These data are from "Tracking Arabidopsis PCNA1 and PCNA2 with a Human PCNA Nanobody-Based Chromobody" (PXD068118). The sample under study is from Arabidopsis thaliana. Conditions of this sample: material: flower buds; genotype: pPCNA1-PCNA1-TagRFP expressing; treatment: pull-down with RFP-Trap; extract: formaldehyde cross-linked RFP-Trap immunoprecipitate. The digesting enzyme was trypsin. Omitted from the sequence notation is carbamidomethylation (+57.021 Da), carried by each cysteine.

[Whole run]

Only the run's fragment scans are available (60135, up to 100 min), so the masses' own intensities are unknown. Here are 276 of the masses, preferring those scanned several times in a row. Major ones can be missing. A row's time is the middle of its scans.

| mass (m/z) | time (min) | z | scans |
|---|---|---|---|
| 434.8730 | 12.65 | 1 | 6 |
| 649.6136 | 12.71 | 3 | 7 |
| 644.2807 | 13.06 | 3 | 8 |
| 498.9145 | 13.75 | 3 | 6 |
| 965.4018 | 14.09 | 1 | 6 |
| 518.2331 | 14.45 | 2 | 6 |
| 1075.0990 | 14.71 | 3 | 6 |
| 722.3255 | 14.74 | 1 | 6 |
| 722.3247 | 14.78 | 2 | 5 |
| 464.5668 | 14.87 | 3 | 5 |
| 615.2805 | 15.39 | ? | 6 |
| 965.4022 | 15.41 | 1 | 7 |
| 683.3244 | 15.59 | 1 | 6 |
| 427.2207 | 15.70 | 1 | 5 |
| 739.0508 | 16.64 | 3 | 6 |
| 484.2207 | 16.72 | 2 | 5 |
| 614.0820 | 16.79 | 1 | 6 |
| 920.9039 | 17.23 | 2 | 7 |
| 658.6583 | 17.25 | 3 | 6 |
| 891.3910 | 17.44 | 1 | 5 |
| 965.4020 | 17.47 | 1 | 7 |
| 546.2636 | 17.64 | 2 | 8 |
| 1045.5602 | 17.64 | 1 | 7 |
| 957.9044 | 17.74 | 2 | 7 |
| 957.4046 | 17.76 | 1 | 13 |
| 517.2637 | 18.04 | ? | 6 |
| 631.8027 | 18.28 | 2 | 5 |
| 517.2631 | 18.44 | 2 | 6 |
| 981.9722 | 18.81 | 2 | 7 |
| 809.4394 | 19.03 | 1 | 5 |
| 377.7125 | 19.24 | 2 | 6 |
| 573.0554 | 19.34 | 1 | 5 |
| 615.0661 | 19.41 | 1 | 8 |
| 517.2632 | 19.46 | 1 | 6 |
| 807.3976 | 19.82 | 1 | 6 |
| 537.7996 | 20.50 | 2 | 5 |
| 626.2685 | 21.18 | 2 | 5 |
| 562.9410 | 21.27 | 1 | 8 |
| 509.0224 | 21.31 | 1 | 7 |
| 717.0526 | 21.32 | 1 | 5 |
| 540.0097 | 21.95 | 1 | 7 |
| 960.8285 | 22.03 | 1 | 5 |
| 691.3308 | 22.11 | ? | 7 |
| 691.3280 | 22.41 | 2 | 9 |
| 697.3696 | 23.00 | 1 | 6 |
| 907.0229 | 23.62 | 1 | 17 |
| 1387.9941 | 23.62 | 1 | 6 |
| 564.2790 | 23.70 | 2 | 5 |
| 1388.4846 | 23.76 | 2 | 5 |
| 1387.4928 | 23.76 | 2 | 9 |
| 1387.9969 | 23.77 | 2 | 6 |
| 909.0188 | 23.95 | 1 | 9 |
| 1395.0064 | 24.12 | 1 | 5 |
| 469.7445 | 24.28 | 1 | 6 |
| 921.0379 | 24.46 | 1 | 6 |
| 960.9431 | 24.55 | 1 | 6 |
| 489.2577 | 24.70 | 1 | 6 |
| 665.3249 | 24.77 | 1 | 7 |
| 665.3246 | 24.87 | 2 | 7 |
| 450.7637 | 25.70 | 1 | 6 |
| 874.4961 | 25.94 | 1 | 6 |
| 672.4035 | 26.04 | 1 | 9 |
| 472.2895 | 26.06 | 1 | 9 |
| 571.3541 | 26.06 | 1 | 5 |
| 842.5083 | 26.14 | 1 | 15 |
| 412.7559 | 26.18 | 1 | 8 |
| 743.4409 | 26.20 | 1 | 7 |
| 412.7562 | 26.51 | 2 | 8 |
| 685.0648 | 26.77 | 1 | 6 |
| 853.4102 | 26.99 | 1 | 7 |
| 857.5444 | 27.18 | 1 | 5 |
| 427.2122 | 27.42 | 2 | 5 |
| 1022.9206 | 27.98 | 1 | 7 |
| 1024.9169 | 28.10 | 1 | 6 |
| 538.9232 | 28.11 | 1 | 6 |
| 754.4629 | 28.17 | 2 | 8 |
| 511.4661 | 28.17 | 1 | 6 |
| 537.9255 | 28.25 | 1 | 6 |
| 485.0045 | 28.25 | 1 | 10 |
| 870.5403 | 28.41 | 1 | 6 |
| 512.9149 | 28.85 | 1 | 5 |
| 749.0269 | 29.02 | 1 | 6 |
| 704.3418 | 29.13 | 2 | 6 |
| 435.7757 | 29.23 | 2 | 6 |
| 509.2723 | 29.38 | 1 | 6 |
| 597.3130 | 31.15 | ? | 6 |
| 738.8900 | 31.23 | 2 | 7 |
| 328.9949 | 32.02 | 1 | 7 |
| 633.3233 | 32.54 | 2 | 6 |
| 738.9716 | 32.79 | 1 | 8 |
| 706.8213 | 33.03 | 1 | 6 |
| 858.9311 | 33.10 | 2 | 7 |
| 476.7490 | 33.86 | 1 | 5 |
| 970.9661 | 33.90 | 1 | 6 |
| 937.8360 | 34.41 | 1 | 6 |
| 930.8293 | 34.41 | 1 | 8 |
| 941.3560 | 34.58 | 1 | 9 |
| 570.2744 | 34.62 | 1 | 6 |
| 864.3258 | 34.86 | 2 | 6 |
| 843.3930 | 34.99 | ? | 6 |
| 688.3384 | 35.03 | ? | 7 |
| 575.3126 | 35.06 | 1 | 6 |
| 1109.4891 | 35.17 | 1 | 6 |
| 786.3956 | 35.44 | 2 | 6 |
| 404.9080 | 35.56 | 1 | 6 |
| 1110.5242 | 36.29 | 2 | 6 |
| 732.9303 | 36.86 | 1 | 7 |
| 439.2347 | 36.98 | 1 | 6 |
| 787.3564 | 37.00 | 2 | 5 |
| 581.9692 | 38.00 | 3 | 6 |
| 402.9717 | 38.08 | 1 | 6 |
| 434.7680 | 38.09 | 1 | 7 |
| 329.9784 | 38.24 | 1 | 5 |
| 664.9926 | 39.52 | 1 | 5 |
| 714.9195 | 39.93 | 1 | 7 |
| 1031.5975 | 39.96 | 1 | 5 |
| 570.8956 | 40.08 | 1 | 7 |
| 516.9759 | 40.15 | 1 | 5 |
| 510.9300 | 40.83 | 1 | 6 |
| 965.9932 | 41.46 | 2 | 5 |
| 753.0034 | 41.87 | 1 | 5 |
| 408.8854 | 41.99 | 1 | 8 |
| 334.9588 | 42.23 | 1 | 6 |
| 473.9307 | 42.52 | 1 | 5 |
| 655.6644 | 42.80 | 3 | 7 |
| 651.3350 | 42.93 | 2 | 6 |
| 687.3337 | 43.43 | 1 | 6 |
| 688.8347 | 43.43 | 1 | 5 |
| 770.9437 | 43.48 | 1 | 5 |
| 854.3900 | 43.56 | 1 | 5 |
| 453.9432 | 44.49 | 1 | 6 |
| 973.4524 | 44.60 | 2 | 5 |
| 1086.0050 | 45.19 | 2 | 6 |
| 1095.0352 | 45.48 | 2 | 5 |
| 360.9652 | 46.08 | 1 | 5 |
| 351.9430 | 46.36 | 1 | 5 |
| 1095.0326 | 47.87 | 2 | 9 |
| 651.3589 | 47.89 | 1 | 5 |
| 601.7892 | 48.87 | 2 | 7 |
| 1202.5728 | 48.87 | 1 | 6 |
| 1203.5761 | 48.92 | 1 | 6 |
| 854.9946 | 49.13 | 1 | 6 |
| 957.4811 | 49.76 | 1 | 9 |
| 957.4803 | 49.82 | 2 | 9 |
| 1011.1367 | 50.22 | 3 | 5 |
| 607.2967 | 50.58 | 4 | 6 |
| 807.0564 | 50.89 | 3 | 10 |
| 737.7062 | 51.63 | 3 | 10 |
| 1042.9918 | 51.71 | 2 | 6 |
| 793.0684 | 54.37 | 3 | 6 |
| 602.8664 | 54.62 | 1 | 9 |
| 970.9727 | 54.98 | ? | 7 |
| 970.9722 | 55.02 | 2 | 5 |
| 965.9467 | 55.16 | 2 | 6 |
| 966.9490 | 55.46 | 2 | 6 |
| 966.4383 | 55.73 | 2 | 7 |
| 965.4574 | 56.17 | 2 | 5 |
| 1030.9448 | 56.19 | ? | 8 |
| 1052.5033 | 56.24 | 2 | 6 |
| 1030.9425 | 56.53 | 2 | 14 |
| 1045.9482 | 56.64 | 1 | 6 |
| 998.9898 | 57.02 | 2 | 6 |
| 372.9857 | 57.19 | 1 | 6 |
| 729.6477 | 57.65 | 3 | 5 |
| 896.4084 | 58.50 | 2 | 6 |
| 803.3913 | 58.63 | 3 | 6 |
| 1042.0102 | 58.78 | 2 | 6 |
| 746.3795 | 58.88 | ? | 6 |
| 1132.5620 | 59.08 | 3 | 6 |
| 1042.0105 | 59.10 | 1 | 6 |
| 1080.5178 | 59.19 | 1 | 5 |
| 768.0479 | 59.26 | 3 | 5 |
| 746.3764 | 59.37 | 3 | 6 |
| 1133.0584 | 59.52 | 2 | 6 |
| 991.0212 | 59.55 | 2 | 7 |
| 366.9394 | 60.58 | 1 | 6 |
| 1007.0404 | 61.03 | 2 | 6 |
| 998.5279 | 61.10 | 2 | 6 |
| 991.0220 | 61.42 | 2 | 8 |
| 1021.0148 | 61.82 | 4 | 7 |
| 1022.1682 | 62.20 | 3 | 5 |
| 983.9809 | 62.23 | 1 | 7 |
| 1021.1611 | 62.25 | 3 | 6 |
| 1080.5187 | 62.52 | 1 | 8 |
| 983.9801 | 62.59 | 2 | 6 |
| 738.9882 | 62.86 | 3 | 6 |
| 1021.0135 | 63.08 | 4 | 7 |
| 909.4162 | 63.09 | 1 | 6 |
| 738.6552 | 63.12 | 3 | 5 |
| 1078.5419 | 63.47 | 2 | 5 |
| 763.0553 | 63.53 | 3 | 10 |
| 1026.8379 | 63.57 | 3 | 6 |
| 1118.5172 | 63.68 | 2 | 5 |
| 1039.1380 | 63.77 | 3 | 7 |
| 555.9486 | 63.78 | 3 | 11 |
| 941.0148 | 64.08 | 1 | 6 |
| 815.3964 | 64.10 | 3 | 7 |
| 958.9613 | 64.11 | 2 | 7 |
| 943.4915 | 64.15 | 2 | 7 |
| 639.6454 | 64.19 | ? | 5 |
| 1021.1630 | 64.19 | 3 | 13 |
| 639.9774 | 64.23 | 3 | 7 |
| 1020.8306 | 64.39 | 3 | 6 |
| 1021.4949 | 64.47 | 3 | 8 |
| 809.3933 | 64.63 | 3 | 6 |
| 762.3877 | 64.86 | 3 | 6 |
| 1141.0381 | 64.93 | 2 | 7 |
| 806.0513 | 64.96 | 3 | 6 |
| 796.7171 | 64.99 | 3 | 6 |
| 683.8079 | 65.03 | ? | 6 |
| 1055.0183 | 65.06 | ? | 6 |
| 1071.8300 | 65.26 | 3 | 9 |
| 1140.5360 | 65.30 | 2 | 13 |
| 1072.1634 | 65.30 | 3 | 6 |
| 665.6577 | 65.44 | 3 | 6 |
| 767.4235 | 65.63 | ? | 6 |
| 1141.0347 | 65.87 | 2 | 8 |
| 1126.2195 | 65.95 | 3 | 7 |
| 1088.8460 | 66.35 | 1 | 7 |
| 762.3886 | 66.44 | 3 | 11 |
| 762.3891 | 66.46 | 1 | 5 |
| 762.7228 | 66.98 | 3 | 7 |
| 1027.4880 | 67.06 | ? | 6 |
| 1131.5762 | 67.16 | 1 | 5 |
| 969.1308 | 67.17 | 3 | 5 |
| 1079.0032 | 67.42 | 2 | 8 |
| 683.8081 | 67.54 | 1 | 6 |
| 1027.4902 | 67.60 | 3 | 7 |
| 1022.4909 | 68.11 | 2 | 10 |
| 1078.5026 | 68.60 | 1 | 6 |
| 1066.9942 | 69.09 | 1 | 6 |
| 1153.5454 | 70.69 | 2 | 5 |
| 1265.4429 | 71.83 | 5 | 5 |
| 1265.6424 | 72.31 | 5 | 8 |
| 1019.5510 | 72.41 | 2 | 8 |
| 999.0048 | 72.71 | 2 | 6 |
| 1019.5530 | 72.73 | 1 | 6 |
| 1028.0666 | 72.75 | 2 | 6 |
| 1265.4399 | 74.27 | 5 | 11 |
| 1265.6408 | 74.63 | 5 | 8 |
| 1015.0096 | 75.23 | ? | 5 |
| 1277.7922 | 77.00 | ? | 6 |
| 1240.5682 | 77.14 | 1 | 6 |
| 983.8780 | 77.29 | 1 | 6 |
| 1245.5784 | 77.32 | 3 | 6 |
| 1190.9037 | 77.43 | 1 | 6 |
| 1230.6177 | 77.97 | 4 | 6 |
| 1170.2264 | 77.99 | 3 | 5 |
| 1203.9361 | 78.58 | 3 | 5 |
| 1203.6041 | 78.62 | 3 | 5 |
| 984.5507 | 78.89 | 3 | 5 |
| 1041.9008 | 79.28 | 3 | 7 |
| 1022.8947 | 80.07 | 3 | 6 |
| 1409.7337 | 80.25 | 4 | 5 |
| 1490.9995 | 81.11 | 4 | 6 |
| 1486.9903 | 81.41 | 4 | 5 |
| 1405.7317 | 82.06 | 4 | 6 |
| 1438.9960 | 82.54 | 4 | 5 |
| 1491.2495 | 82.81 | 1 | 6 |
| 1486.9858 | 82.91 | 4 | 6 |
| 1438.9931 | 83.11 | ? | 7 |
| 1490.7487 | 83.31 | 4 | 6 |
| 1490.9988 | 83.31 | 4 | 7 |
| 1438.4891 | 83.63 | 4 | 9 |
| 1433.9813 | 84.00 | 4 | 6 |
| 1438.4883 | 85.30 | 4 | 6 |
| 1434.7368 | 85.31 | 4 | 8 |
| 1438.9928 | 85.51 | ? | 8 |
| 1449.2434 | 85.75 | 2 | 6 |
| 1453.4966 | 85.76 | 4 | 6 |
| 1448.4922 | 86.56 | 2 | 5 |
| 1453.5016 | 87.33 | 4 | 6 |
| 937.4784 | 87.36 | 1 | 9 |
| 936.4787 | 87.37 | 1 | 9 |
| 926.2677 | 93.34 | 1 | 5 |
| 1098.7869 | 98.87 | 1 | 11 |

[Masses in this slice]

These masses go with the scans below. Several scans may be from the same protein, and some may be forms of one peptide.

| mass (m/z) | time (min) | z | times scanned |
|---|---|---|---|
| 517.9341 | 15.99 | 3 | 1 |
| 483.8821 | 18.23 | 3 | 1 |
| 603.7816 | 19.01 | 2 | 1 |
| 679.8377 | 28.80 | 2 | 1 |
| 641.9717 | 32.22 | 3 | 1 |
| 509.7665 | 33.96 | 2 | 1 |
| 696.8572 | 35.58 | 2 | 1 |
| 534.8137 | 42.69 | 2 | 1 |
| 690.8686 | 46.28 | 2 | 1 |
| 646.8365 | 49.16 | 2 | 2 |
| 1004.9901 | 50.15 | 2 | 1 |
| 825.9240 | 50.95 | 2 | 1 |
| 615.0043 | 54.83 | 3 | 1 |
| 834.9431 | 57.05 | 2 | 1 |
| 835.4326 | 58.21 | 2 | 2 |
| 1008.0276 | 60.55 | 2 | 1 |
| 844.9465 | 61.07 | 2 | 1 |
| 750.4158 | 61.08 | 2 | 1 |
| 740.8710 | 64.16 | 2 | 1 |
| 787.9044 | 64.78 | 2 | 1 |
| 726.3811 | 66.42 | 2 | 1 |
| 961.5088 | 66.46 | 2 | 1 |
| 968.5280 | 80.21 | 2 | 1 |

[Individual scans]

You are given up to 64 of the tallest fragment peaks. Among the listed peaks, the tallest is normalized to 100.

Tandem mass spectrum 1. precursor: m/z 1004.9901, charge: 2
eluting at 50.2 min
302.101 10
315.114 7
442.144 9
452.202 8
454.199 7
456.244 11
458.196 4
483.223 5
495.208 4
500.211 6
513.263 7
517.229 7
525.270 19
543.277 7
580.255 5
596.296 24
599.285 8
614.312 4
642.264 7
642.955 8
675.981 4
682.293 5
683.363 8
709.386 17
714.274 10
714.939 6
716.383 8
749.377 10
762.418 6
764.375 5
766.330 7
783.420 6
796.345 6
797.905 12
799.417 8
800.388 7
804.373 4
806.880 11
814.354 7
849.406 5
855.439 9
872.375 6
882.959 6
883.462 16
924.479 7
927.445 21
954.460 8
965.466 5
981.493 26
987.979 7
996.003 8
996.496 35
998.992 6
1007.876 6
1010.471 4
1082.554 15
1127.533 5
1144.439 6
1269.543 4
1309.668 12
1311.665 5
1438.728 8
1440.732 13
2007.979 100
Ions assigned: {"525.270": "y5+", "596.296": "y6+ +A", "709.386": "y7+ +I", "924.479": "y10+ +SGA", "981.493": "y11+ +G", "1082.554": "y12+ +T", "1309.668": "y14+ +NL", "1438.728": "y15+ +E", "797.905": "y17++ +GV", "882.959": "y19++ +GI", "302.101": "b3+ +EDG", "814.354": "b8+", "927.445": "b9+ +L", "762.418": "y8-H2O+", "454.199": "b5-H2O+", "682.293": "b7-H2O+", "796.345": "b8-H2O+", "1010.471": "b10-H2O+", "996.003": "precursor-H2O++", "996.496": "precursor-NH3++", "456.244": "int(VENL)"}
Hits:
  EDGIGVENLTGSGAIAGAYSK (0.99)

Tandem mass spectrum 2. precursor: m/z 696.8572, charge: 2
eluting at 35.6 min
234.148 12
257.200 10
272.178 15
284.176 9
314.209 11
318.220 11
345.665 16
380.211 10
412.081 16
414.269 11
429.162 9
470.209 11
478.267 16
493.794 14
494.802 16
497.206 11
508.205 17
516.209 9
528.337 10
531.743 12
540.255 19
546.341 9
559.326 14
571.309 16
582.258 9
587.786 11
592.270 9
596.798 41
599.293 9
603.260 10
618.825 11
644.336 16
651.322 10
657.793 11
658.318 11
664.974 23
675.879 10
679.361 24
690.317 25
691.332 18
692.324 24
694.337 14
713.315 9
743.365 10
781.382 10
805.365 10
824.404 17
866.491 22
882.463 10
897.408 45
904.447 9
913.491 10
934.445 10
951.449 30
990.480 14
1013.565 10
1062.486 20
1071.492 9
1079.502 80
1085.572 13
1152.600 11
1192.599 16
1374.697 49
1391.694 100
Ions assigned: {"234.148": "y2+ +SK", "478.267": "y4+ +IM", "694.337": "y6+ +ES", "951.449": "y8+ +EQ", "1079.502": "y9+ +Q", "540.255": "y9++", "1192.599": "y10+ +I", "596.798": "y10++", "314.209": "b3+ +SII", "571.309": "b5+ +QE", "805.365": "y7-NH3+", "1062.486": "y9-NH3+", "531.743": "y9-NH3++", "587.786": "y10-H2O++", "644.336": "y11-H2O++"}
Hits:
  SIIQEQESIMSK (0.99)

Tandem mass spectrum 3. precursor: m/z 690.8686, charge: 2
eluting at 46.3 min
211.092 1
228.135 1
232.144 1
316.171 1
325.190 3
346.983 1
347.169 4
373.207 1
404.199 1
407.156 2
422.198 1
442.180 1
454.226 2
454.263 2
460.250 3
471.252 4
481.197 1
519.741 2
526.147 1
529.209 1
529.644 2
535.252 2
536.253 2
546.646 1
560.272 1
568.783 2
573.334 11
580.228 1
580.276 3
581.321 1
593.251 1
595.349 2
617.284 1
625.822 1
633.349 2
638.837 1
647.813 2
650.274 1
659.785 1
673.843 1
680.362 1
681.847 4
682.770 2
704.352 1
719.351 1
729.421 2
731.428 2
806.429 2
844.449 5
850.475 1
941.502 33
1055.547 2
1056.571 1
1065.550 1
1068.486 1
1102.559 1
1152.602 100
Ions assigned: {"232.144": "y2+ +GR", "347.169": "y3+ +N[Deamidated]", "460.250": "y4+ +I", "573.334": "y5+ +L", "729.421": "y7+ +GV", "844.449": "y8+ +D", "941.502": "y9+ +P", "471.252": "y9++", "1055.547": "y10+ +N", "1152.602": "y11+ +P", "633.349": "y12++ +L", "228.135": "b2+ +NL", "325.190": "b3+ +P", "422.198": "b4-NH3+", "681.847": "precursor-NH3++", "580.276": "int(PNPDGV)"}
Hits:
  NLPNPDGVLIN[Deamidated]GR selected as M+1 (0.90)

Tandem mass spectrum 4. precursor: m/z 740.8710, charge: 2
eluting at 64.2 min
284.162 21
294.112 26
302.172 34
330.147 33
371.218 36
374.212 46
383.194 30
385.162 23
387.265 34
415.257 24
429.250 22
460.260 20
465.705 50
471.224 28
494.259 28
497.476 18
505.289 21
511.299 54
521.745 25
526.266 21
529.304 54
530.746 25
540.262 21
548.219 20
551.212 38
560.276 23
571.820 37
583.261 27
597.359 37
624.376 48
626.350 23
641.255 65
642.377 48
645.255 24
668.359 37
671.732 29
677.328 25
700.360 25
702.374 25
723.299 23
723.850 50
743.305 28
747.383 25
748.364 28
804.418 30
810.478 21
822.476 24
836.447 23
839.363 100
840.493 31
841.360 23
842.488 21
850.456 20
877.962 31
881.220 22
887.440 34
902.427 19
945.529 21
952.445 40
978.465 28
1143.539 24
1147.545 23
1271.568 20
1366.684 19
Ions assigned: {"294.112": "y3+ +SMG", "641.255": "y6+ +PSY", "839.363": "y8+ +PT", "952.445": "y9+ +L", "302.172": "b3+ +TTV", "415.257": "b4+ +I", "529.304": "b5+ +N", "642.377": "b6+ +L", "840.493": "b8+ +PT", "284.162": "b3-H2O+", "624.376": "b6-H2O+", "822.476": "b8-H2O+", "383.194": "int(PTPS)"}
Hits:
  TTVINLPTPSYSMG (0.90)

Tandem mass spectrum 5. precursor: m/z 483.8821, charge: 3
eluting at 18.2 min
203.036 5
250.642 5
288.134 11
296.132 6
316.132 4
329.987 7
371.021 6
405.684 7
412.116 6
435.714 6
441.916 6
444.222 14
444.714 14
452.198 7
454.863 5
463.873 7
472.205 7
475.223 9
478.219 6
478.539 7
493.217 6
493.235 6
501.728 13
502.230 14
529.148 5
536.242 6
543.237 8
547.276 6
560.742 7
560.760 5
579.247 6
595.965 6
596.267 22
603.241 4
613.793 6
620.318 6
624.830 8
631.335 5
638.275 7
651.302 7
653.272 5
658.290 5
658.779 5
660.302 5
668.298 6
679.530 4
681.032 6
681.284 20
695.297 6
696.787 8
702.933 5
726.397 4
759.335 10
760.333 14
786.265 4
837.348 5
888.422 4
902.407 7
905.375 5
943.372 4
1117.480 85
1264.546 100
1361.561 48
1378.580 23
Ions assigned: {"596.267": "y4+", "759.335": "y5+ +Y", "444.222": "y6++ +K", "501.728": "y7++ +D", "1117.480": "y8+ +N[Deamidated]", "1264.546": "y9+ +F", "1378.580": "y10+ +N", "579.247": "y4-NH3+", "493.217": "y7-NH3++", "1361.561": "y10-NH3+", "681.284": "y10-NH3++", "316.132": "b3-NH3+", "837.348": "b7-NH3+", "502.230": "y7++ 13C"}
Hits:
  ANFN[Deamidated]DKYEEYR (0.90)
  AN[Deamidated]FNDKYEEYR (0.10)

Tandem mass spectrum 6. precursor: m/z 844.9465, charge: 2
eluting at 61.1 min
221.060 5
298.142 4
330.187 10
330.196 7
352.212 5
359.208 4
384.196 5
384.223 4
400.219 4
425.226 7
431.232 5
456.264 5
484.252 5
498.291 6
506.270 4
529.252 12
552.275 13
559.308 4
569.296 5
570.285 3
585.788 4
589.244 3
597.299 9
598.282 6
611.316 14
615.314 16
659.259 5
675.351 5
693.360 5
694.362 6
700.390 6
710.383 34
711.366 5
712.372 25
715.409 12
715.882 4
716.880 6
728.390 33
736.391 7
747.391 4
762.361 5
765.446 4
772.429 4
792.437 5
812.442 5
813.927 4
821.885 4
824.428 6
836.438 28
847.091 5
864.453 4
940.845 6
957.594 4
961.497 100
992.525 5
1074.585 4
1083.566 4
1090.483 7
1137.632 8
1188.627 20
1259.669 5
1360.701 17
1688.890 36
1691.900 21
Ions assigned: {"552.275": "y4+", "736.391": "y6+ +AI", "864.453": "y7+ +Q", "961.497": "y8+ +P", "1074.585": "y9+ +I", "1188.627": "y10+ +N", "1259.669": "y11+ +A", "1360.701": "y12+ +T", "615.314": "b7+", "728.390": "b8+ +I", "1137.632": "b12+", "597.299": "b7-H2O+", "598.282": "b7-NH3+", "710.383": "b8-H2O+", "711.366": "b8-NH3+", "836.438": "precursor-NH3++", "1688.890": "precursor+", "400.219": "int(TANI)"}
Hits:
  AGTVTANIPQAIEEFK (0.99)

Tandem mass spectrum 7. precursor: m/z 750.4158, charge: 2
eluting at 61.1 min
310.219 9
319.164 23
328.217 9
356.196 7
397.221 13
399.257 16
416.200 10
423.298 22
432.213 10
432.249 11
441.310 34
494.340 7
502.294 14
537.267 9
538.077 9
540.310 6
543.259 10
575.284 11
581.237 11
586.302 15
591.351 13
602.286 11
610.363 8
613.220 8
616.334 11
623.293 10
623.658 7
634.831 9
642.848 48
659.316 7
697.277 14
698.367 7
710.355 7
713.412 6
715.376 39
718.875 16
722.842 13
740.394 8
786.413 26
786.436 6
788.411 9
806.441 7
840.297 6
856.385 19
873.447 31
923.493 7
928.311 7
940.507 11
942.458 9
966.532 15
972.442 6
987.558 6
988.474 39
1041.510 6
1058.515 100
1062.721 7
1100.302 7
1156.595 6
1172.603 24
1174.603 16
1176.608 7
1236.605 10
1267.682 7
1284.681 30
Ions assigned: {"319.164": "y3+ +N[Deamidated]GK", "432.249": "y4+ +I", "715.376": "y6+ +PW", "786.413": "y7+ +A", "873.447": "y8+ +S", "1058.515": "y10+ +AN", "586.302": "y11++ +L", "1284.681": "y12+ +I", "642.848": "y12++", "328.217": "b3+ +TII", "441.310": "b4+ +L", "713.412": "b7+ +ANS", "1041.510": "y10-NH3+", "1267.682": "y12-NH3+", "423.298": "b4-H2O+", "494.340": "b5-H2O+", "397.221": "int(PWI)"}
Hits:
  TIILANSAPWIN[Deamidated]GK selected as M+1 (0.80)
  TIILAN[Deamidated]SAPWIN[Deamidated]GK (0.10)

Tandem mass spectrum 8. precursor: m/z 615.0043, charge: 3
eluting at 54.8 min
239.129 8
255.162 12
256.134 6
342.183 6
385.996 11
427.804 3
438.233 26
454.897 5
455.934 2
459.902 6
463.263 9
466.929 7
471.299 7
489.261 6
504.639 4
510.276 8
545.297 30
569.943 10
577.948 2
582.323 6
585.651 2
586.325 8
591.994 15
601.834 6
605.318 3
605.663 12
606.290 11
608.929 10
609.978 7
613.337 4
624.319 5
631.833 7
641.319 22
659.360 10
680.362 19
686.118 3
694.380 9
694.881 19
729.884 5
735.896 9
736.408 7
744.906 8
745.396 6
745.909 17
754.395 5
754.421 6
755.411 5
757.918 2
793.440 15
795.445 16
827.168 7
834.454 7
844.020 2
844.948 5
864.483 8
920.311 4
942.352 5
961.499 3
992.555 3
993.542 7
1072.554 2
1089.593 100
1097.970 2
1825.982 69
Ions assigned: {"680.362": "y5+", "793.440": "y6+ +I", "864.483": "y7+ +A", "992.555": "y8+ +Q", "1089.593": "y9+ +P", "545.297": "y9++", "601.834": "y10++ +I", "694.380": "y12++ +AN", "744.906": "y13++ +T", "844.948": "y15++ +TV", "256.134": "b3+ +[Delta:H(2)C(2)]-AGT", "641.319": "b7+", "754.421": "b8+ +I", "1072.554": "y9-NH3+", "735.896": "y13-H2O++", "438.233": "b5-H2O+", "736.408": "b8-H2O+", "961.499": "b10-H2O+"}
Hits:
  [Delta:H(2)C(2)]-AGTVTANIPQAIEEFKK (0.80)

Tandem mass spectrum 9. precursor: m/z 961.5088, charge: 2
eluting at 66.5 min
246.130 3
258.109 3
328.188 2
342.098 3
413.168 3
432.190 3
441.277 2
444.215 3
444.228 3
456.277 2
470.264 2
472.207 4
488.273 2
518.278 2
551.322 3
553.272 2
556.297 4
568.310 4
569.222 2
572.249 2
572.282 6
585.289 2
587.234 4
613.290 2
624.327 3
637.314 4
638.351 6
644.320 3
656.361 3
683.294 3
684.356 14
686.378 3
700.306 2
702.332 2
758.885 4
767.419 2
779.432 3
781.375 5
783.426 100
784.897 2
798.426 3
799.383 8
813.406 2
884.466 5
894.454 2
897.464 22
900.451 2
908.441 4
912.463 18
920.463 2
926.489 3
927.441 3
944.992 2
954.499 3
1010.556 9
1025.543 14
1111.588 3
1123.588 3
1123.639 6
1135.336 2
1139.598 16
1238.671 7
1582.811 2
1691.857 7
Ions assigned: {"518.278": "y4+", "686.378": "y6+ +PA", "783.426": "y7+ +P", "897.464": "y8+ +N", "1010.556": "y9+ +L", "1123.639": "y10+ +L", "1238.671": "y11+ +D", "684.356": "b6+", "799.383": "b7+ +D", "912.463": "b8+ +L", "1025.543": "b9+ +L", "1139.598": "b10+ +N", "572.282": "y5-NH3+", "1691.857": "y15-H2O+", "553.272": "b5-H2O+", "781.375": "b7-H2O+", "894.454": "b8-H2O+", "656.361": "a6+", "472.207": "int(LQN[Deamidated]D)"}
Hits:
  VLQN[Deamidated]DIDLLNPPAELEK (0.70)
  VLQ[Deamidated]NDIDLLNPPAELEK (0.20)

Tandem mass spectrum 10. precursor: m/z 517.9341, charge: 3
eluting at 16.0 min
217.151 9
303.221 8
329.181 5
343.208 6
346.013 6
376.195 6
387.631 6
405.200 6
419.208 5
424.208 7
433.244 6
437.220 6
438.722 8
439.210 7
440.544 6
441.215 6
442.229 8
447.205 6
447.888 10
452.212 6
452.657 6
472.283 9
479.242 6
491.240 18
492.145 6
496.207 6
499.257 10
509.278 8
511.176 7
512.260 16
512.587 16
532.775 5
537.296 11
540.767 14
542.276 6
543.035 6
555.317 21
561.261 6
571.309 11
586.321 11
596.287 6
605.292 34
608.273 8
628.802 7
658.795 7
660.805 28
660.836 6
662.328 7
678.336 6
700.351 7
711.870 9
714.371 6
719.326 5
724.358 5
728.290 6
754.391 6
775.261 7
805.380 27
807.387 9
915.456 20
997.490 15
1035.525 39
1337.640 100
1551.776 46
Ions assigned: {"472.283": "y4+", "586.321": "y5+ +N", "700.351": "y6+ +N", "997.490": "y9+ +PAE", "499.257": "y9++", "442.229": "b4+", "555.317": "b5+ +I", "540.767": "b10++", "605.292": "b11++ +E", "537.296": "b5-H2O+", "596.287": "b11-H2O++", "512.260": "precursor-NH3+++"}
Hits:
  KSQ[Deamidated]PIPAENNEPVK (0.40)

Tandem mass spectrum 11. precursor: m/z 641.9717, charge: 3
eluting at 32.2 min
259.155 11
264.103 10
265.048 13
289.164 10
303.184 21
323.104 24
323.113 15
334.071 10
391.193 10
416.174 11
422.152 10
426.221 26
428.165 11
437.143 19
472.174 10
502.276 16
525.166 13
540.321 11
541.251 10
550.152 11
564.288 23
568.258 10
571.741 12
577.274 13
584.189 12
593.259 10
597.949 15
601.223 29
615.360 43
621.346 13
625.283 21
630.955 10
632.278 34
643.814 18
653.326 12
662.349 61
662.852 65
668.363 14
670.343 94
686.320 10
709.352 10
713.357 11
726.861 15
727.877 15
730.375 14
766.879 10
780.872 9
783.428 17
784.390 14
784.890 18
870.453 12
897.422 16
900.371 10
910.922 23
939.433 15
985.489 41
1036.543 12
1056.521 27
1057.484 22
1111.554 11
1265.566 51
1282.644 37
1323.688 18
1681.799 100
Ions assigned: {"289.164": "y2+ +NR", "426.221": "y3+ +H", "670.343": "y5+ +ML", "783.428": "y6+ +I", "870.453": "y7+ +S", "985.489": "y8+ +D", "1056.521": "y9+ +A", "564.288": "y10++ +A", "1323.688": "y12+ +PV", "662.349": "y12++", "726.861": "y13++ +E", "1681.799": "y15+ +DN", "472.174": "b4+", "601.223": "b5+ +E", "939.433": "b9+", "653.326": "y5-NH3+", "584.189": "b5-NH3+", "662.852": "y12++ 13C"}
Hits:
  NQDNEPVAADSIMLHNR (0.99)

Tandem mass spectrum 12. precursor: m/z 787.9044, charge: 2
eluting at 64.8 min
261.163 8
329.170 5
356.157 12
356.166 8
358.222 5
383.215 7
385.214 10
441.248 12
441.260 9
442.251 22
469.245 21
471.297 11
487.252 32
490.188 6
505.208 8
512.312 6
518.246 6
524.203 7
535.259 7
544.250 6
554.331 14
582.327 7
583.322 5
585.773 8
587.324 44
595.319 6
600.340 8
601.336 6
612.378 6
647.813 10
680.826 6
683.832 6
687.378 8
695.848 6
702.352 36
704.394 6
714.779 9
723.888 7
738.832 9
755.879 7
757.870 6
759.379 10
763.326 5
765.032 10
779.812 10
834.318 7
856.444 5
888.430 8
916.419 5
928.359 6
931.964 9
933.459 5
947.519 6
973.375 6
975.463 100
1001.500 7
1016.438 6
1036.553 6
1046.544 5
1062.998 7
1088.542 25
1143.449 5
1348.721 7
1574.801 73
Ions assigned: {"587.324": "y5+", "702.352": "y6+ +N[Deamidated]", "888.430": "y7+ +W", "975.463": "y8+ +S", "1088.542": "y9+ +I", "1348.721": "y11+ +FL", "487.252": "b4+", "600.340": "b5+ +I", "687.378": "b6+ +S", "356.157": "b3-H2O+", "469.245": "b4-H2O+", "582.327": "b5-H2O+", "1574.801": "precursor+", "471.297": "int(PFLI)"}
Hits:
  EPFLISWN[Deamidated]GVQQR (0.99)

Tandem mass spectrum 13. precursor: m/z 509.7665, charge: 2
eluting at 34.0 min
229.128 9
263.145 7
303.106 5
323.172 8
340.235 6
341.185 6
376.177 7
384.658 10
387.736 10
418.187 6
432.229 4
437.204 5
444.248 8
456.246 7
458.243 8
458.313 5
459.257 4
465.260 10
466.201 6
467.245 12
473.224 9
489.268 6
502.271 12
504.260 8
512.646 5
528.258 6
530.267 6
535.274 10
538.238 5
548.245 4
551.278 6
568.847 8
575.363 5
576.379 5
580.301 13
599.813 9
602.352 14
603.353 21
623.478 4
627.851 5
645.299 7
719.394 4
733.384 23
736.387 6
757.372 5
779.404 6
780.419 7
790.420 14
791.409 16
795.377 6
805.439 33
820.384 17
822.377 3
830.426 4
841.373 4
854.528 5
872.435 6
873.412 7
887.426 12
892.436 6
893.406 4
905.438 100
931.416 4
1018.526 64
Ions assigned: {"376.177": "y3+ +NDK", "489.268": "y4+ +L", "602.352": "y5+ +L", "733.384": "y6+ +M", "790.420": "y7+ +G", "905.438": "y8+ +N[Deamidated]", "530.267": "b5+", "872.435": "b8+ +LND", "887.426": "y8-H2O+", "502.271": "a5+", "1018.526": "precursor+", "456.246": "int(LLND)"}
Hits:
  LN[Deamidated]GMLLNDK (0.99)

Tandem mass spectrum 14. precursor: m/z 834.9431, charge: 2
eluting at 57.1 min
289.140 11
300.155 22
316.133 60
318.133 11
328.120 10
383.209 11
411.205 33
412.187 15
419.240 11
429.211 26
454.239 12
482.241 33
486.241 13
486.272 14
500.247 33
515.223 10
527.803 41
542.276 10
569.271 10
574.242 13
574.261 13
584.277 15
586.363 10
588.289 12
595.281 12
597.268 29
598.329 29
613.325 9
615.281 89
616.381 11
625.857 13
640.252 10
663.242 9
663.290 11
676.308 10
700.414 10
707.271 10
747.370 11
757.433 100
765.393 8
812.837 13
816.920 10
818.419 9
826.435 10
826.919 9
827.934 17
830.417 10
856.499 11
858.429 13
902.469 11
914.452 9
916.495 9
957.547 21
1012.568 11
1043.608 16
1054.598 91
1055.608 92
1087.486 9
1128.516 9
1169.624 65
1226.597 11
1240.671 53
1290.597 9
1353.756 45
Ions assigned: {"586.363": "y5+", "700.414": "y6+ +N", "757.433": "y7+ +G", "856.499": "y8+ +V", "957.547": "y9+ +T", "1054.598": "y10+ +P", "527.803": "y10++", "1169.624": "y11+ +D", "1240.671": "y12+ +A", "1353.756": "y13+ +L", "316.133": "b2+ +EW", "429.211": "b3+ +L", "500.247": "b4+ +A", "615.281": "b5+ +D", "411.205": "b3-H2O+", "482.241": "b4-H2O+", "597.268": "b5-H2O+", "826.435": "precursor-NH3++", "300.155": "int(LAD)", "1055.608": "y10+ 13C"}
Hits:
  EWLADPTVGNNAIIR (0.99)

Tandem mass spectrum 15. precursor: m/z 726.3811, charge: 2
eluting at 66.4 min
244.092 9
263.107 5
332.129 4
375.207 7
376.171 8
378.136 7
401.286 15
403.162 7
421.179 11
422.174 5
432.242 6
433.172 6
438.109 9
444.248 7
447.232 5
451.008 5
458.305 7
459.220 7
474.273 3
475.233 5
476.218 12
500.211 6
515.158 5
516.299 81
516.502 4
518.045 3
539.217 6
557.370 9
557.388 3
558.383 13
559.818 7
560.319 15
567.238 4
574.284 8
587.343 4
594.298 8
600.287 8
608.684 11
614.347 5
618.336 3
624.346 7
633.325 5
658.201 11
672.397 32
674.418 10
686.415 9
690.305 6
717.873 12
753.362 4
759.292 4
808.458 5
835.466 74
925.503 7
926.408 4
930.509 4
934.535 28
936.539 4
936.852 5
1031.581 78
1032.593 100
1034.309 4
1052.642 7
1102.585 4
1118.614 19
Ions assigned: {"401.286": "y3+ +LLR", "458.305": "y4+ +G", "557.370": "y5+ +V", "672.397": "y6+ +D", "835.466": "y7+ +Y", "934.535": "y8+ +V", "1031.581": "y9+ +P", "516.299": "y9++", "1118.614": "y10+ +S", "559.818": "y10++", "421.179": "b4+", "624.346": "y11-H2O++", "403.162": "b4-H2O+", "500.211": "b5-H2O+", "717.873": "precursor-NH3++", "574.284": "int(PVYDV)", "1032.593": "y9+ 13C"}
Hits:
  ADFSPVYDVGLLR (0.99)

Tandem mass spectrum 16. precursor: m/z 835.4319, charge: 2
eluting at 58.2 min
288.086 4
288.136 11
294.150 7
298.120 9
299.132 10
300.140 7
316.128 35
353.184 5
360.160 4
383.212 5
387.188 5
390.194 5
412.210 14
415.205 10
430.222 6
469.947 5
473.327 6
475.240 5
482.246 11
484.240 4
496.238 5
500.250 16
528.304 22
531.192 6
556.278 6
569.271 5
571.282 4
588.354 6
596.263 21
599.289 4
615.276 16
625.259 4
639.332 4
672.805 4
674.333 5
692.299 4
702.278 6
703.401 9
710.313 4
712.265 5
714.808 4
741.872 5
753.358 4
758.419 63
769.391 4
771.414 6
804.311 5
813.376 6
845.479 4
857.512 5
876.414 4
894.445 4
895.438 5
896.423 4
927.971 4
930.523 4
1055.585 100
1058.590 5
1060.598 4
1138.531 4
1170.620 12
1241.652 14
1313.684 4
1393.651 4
Ions assigned: {"758.419": "y7+", "1055.585": "y10+ +PTV", "528.304": "y10++", "1170.620": "y11+ +D", "1241.652": "y12+ +A", "316.128": "b2+ +EW", "500.250": "b4+ +LA", "615.276": "b5+ +D", "813.376": "b7+ +PT", "298.120": "b2-H2O+", "482.246": "b4-H2O+", "894.445": "b8-H2O+", "288.136": "a2+"}
Hits:
  EWLADPTVGNN[Deamidated]AIIR (0.45)
  EWLADPTVGN[Deamidated]NAIIR (0.40)

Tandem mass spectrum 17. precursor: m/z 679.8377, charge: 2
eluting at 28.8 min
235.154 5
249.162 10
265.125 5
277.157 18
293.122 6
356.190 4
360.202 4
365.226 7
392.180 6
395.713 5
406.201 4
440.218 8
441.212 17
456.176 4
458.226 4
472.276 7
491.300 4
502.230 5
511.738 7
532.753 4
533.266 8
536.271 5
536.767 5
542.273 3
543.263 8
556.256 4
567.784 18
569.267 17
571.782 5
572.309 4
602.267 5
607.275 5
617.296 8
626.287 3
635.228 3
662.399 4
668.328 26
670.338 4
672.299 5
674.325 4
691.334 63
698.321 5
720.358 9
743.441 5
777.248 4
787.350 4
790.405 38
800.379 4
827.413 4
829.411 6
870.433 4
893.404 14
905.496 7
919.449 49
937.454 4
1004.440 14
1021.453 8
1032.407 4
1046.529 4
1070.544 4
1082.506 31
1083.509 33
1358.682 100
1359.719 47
Ions assigned: {"533.266": "y5+", "691.334": "y7+ +GT", "790.405": "y8+ +V", "395.713": "y8++", "919.449": "y9+ +E", "1082.506": "y10+ +Y", "277.157": "b2+ +YI", "440.218": "b3+ +Y", "569.267": "b4+ +E", "668.328": "b5+ +V", "617.296": "y6-NH3+", "532.753": "y10-H2O++", "249.162": "a2+", "392.180": "int(YEV)", "1083.509": "y10+ 13C"}
Hits:
  YIYEVGTDGSVR (0.90)

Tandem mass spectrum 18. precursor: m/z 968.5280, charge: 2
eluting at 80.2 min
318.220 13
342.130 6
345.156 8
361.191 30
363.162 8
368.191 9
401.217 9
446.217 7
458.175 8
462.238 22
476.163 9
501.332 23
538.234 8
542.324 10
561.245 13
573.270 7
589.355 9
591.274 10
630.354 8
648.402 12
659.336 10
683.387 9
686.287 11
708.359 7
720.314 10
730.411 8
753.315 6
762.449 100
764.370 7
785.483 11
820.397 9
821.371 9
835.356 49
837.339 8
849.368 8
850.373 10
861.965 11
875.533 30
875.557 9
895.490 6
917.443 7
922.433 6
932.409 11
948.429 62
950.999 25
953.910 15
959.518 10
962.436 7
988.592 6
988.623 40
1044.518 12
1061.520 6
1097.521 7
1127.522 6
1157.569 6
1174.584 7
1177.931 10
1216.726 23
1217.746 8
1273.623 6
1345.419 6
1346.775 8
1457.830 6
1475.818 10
Ions assigned: {"501.332": "y5+", "648.402": "y6+ +F", "762.449": "y7+ +N", "875.533": "y8+ +I", "988.623": "y9+ +L", "1216.726": "y11+ +DL", "861.965": "y15++", "361.191": "b3+ +VNF", "462.238": "b4+ +T", "591.274": "b5+ +E", "720.314": "b6+ +E", "835.356": "b7+ +D", "948.429": "b8+ +L", "1061.520": "b9+ +L", "1174.584": "b10+ +I", "573.270": "b5-H2O+", "1157.569": "b10-NH3+", "959.518": "precursor-H2O++"}
Hits:
  VNFTEEDLLINFLAAVK (0.99)

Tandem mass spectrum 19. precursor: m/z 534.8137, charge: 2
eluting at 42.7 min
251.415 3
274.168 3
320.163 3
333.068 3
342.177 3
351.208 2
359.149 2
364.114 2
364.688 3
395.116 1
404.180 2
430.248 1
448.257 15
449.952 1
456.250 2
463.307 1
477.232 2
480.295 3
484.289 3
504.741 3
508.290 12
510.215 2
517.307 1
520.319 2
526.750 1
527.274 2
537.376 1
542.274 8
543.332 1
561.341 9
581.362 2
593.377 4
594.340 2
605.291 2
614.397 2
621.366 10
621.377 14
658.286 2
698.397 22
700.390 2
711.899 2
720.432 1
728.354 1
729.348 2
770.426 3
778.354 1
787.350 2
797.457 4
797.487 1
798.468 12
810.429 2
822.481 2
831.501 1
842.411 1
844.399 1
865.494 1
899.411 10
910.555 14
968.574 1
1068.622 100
Ions assigned: {"351.208": "y3+ +FGK", "448.257": "y4+ +P", "561.341": "y5+ +I", "698.397": "y6+ +H", "797.457": "y7+ +V", "910.555": "y8+ +I", "484.289": "y9++ +G", "508.290": "b5+", "621.377": "b6+ +I", "865.494": "b8+ +PF", "430.248": "y4-H2O+", "480.295": "a5+", "593.377": "a6+", "1068.622": "precursor+", "463.307": "int(IVHI)"}
Hits:
  TGIVHIPFGK (0.99)

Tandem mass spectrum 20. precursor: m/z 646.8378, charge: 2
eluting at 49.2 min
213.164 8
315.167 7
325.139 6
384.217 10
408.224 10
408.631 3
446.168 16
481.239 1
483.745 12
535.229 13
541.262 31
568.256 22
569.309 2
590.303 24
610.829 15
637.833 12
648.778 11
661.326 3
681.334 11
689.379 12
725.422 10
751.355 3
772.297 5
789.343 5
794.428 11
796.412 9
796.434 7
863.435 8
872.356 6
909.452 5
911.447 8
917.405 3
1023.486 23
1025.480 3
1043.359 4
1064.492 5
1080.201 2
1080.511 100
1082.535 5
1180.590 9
Ions assigned: {"681.334": "y5+", "794.428": "y6+ +L", "909.452": "y7+ +D", "1023.486": "y8+ +N", "1080.511": "y9+ +G", "213.164": "b2+ +VI", "384.217": "b4+ +GN", "481.239": "b5-H2O+", "637.833": "precursor-H2O++"}
Hits:
  VIGNDLN[Deamidated]MIFR (0.90)

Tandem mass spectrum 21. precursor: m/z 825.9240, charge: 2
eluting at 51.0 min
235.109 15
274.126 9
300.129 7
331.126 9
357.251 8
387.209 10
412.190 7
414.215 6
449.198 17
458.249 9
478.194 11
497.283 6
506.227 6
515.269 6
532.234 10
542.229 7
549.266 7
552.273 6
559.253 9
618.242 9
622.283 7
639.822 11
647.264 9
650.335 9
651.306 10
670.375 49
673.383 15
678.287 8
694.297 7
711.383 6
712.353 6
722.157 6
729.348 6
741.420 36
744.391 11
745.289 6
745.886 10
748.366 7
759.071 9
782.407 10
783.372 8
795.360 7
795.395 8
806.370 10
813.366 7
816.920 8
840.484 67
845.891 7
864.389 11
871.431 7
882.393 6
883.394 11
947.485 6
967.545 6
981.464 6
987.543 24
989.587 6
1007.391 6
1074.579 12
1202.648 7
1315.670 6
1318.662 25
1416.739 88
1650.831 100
Ions assigned: {"357.251": "y3+ +PLK", "670.375": "y6+ +PDT", "741.420": "y7+ +A", "840.484": "y8+ +V", "987.543": "y9+ +F", "1074.579": "y10+ +S", "1202.648": "y12+ +GA", "1416.739": "y14+ +VN[Deamidated]", "744.391": "y15++ +A", "235.109": "b2+ +YA", "449.198": "b4+ +VN[Deamidated]", "506.227": "b5+ +G", "981.464": "b10+", "650.335": "y13-H2O++", "559.253": "b6-H2O+", "647.264": "b7-NH3+", "816.920": "precursor-H2O++", "1650.831": "precursor+", "331.126": "int(N[Deamidated]GAS)"}
Hits:
  YAVN[Deamidated]GASFVAPDTPLK (0.98)

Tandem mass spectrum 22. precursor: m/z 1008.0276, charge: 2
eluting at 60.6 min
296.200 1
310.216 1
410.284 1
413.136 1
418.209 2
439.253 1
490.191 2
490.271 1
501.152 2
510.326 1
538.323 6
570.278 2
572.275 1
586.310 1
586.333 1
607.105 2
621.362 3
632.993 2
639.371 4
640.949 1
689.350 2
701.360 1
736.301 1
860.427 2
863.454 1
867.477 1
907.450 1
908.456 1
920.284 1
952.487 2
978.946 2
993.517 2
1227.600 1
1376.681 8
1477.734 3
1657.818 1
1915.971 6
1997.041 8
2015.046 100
Ions assigned: {"907.450": "y8+", "1376.681": "y13+", "1477.734": "y14+ +T", "860.427": "y16++ +LE", "1915.971": "y18+ +PV", "296.200": "b3+ +VPV", "538.323": "b5+ +LE", "639.371": "b6+ +T", "621.362": "b6-H2O+", "510.326": "a5+", "2015.046": "precursor+", "908.456": "y8+ 13C"}
Hits:
  VPVLETPEGSVFESNAIAR (0.90)

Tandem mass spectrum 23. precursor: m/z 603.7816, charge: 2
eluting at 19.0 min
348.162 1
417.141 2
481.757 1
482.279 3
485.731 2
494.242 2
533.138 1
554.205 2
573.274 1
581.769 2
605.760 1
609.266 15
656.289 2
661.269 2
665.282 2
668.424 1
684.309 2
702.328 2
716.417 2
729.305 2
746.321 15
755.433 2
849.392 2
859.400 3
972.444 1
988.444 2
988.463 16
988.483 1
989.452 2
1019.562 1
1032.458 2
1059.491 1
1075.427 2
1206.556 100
Ions assigned: {"494.242": "y4+", "609.266": "y5+ +D", "746.321": "y6+ +H", "859.400": "y7+ +L", "988.444": "y8+ +E", "1059.491": "y9+ +A", "348.162": "b3+ +FAE", "1032.458": "b9+", "729.305": "y6-NH3+", "485.731": "y8-H2O++", "1206.556": "precursor+", "989.452": "y8+ 13C"}
Hits:
  FAELHDTSMR (0.99)

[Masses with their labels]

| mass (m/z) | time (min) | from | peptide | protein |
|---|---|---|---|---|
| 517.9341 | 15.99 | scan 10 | KSQ[Deamidated]PIPAENNEPVK (only a guess) | PDIL1-1 (or a close relative), if the peptide is right |
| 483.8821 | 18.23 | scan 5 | ANFN[Deamidated]DKYEEYR (site uncertain) | RPL7AA (or a close relative) |
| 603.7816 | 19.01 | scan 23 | FAELHDTSMR | ACC1 (or a close relative) |
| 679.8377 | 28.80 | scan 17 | YIYEVGTDGSVR | PAP25 |
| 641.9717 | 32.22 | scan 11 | NQDNEPVAADSIMLHNR | PAP25 (or a close relative) |
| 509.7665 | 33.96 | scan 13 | LN[Deamidated]GMLLNDK | PAB8 (or a close relative) |
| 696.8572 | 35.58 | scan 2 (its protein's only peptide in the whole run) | SIIQEQESIMSK | MSF19.7 (rests on one peptide) |
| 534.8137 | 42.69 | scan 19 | TGIVHIPFGK | RPL1 |
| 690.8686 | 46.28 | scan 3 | NLPNPDGVLIN[Deamidated]GR selected as M+1 | SKS4 |
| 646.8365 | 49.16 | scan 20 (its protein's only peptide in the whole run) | VIGNDLN[Deamidated]MIFR | ABCB26 (rests on one peptide) |
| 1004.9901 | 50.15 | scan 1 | EDGIGVENLTGSGAIAGAYSK | ACC1 |
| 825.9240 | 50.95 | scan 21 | YAVN[Deamidated]GASFVAPDTPLK | SKS4 |
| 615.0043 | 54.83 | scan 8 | [Delta:H(2)C(2)]-AGTVTANIPQAIEEFKK (uncertain) | RPL1, if the peptide is right |
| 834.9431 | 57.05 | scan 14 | EWLADPTVGNNAIIR | At1g30630 |
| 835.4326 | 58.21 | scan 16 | EWLADPTVGNN[Deamidated]AIIR (site uncertain) | At1g30630 |
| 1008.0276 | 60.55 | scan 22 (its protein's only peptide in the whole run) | VPVLETPEGSVFESNAIAR | At1g09640 (rests on one peptide) |
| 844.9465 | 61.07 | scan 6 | AGTVTANIPQAIEEFK | RPL1 |
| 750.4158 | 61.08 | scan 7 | TIILANSAPWIN[Deamidated]GK selected as M+1 (uncertain) | SKS4 |
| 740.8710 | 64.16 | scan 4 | TTVINLPTPSYSMG | ALDH11A3 |
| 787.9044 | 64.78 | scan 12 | EPFLISWN[Deamidated]GVQQR | SKS4 |
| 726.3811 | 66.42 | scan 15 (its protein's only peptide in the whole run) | ADFSPVYDVGLLR | glucan endo-1,3-beta-D-glucosidase (A0A178VAF7) (rests on one peptide) |
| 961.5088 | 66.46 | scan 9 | VLQN[Deamidated]DIDLLNPPAELEK (site uncertain) | RPS27A (or a close relative) |
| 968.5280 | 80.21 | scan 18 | VNFTEEDLLINFLAAVK | RPL1 |

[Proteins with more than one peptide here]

- Scans 1 and 23: 2 peptides of Acetyl-CoA carboxylase 1 (ACC1, Q38970). These scans cover residues 1706-1726 and 2102-2111 of its 2254 residues. 1 of the peptides could also come from a close relative.
- Scans 3, 7, 12 and 21: 4 peptides of At4g22010 (SKS4, O65449). These scans cover residues 76-88, 183-195, 348-361 and 364-379 of its 541 residues.
- Scans 6, 18 and 19: 3 peptides of Large ribosomal subunit protein uL1c (RPL1, Q9LY66). These scans cover residues 250-265 and 276-302 of its 346 residues. Scan 8 may belong here too.
- Scans 11 and 17: 2 peptides of Purple acid phosphatase 25 (PAP25, O23244). These scans cover residues 130-141 and 435-451 of its 466 residues. 1 of the peptides could also come from a close relative.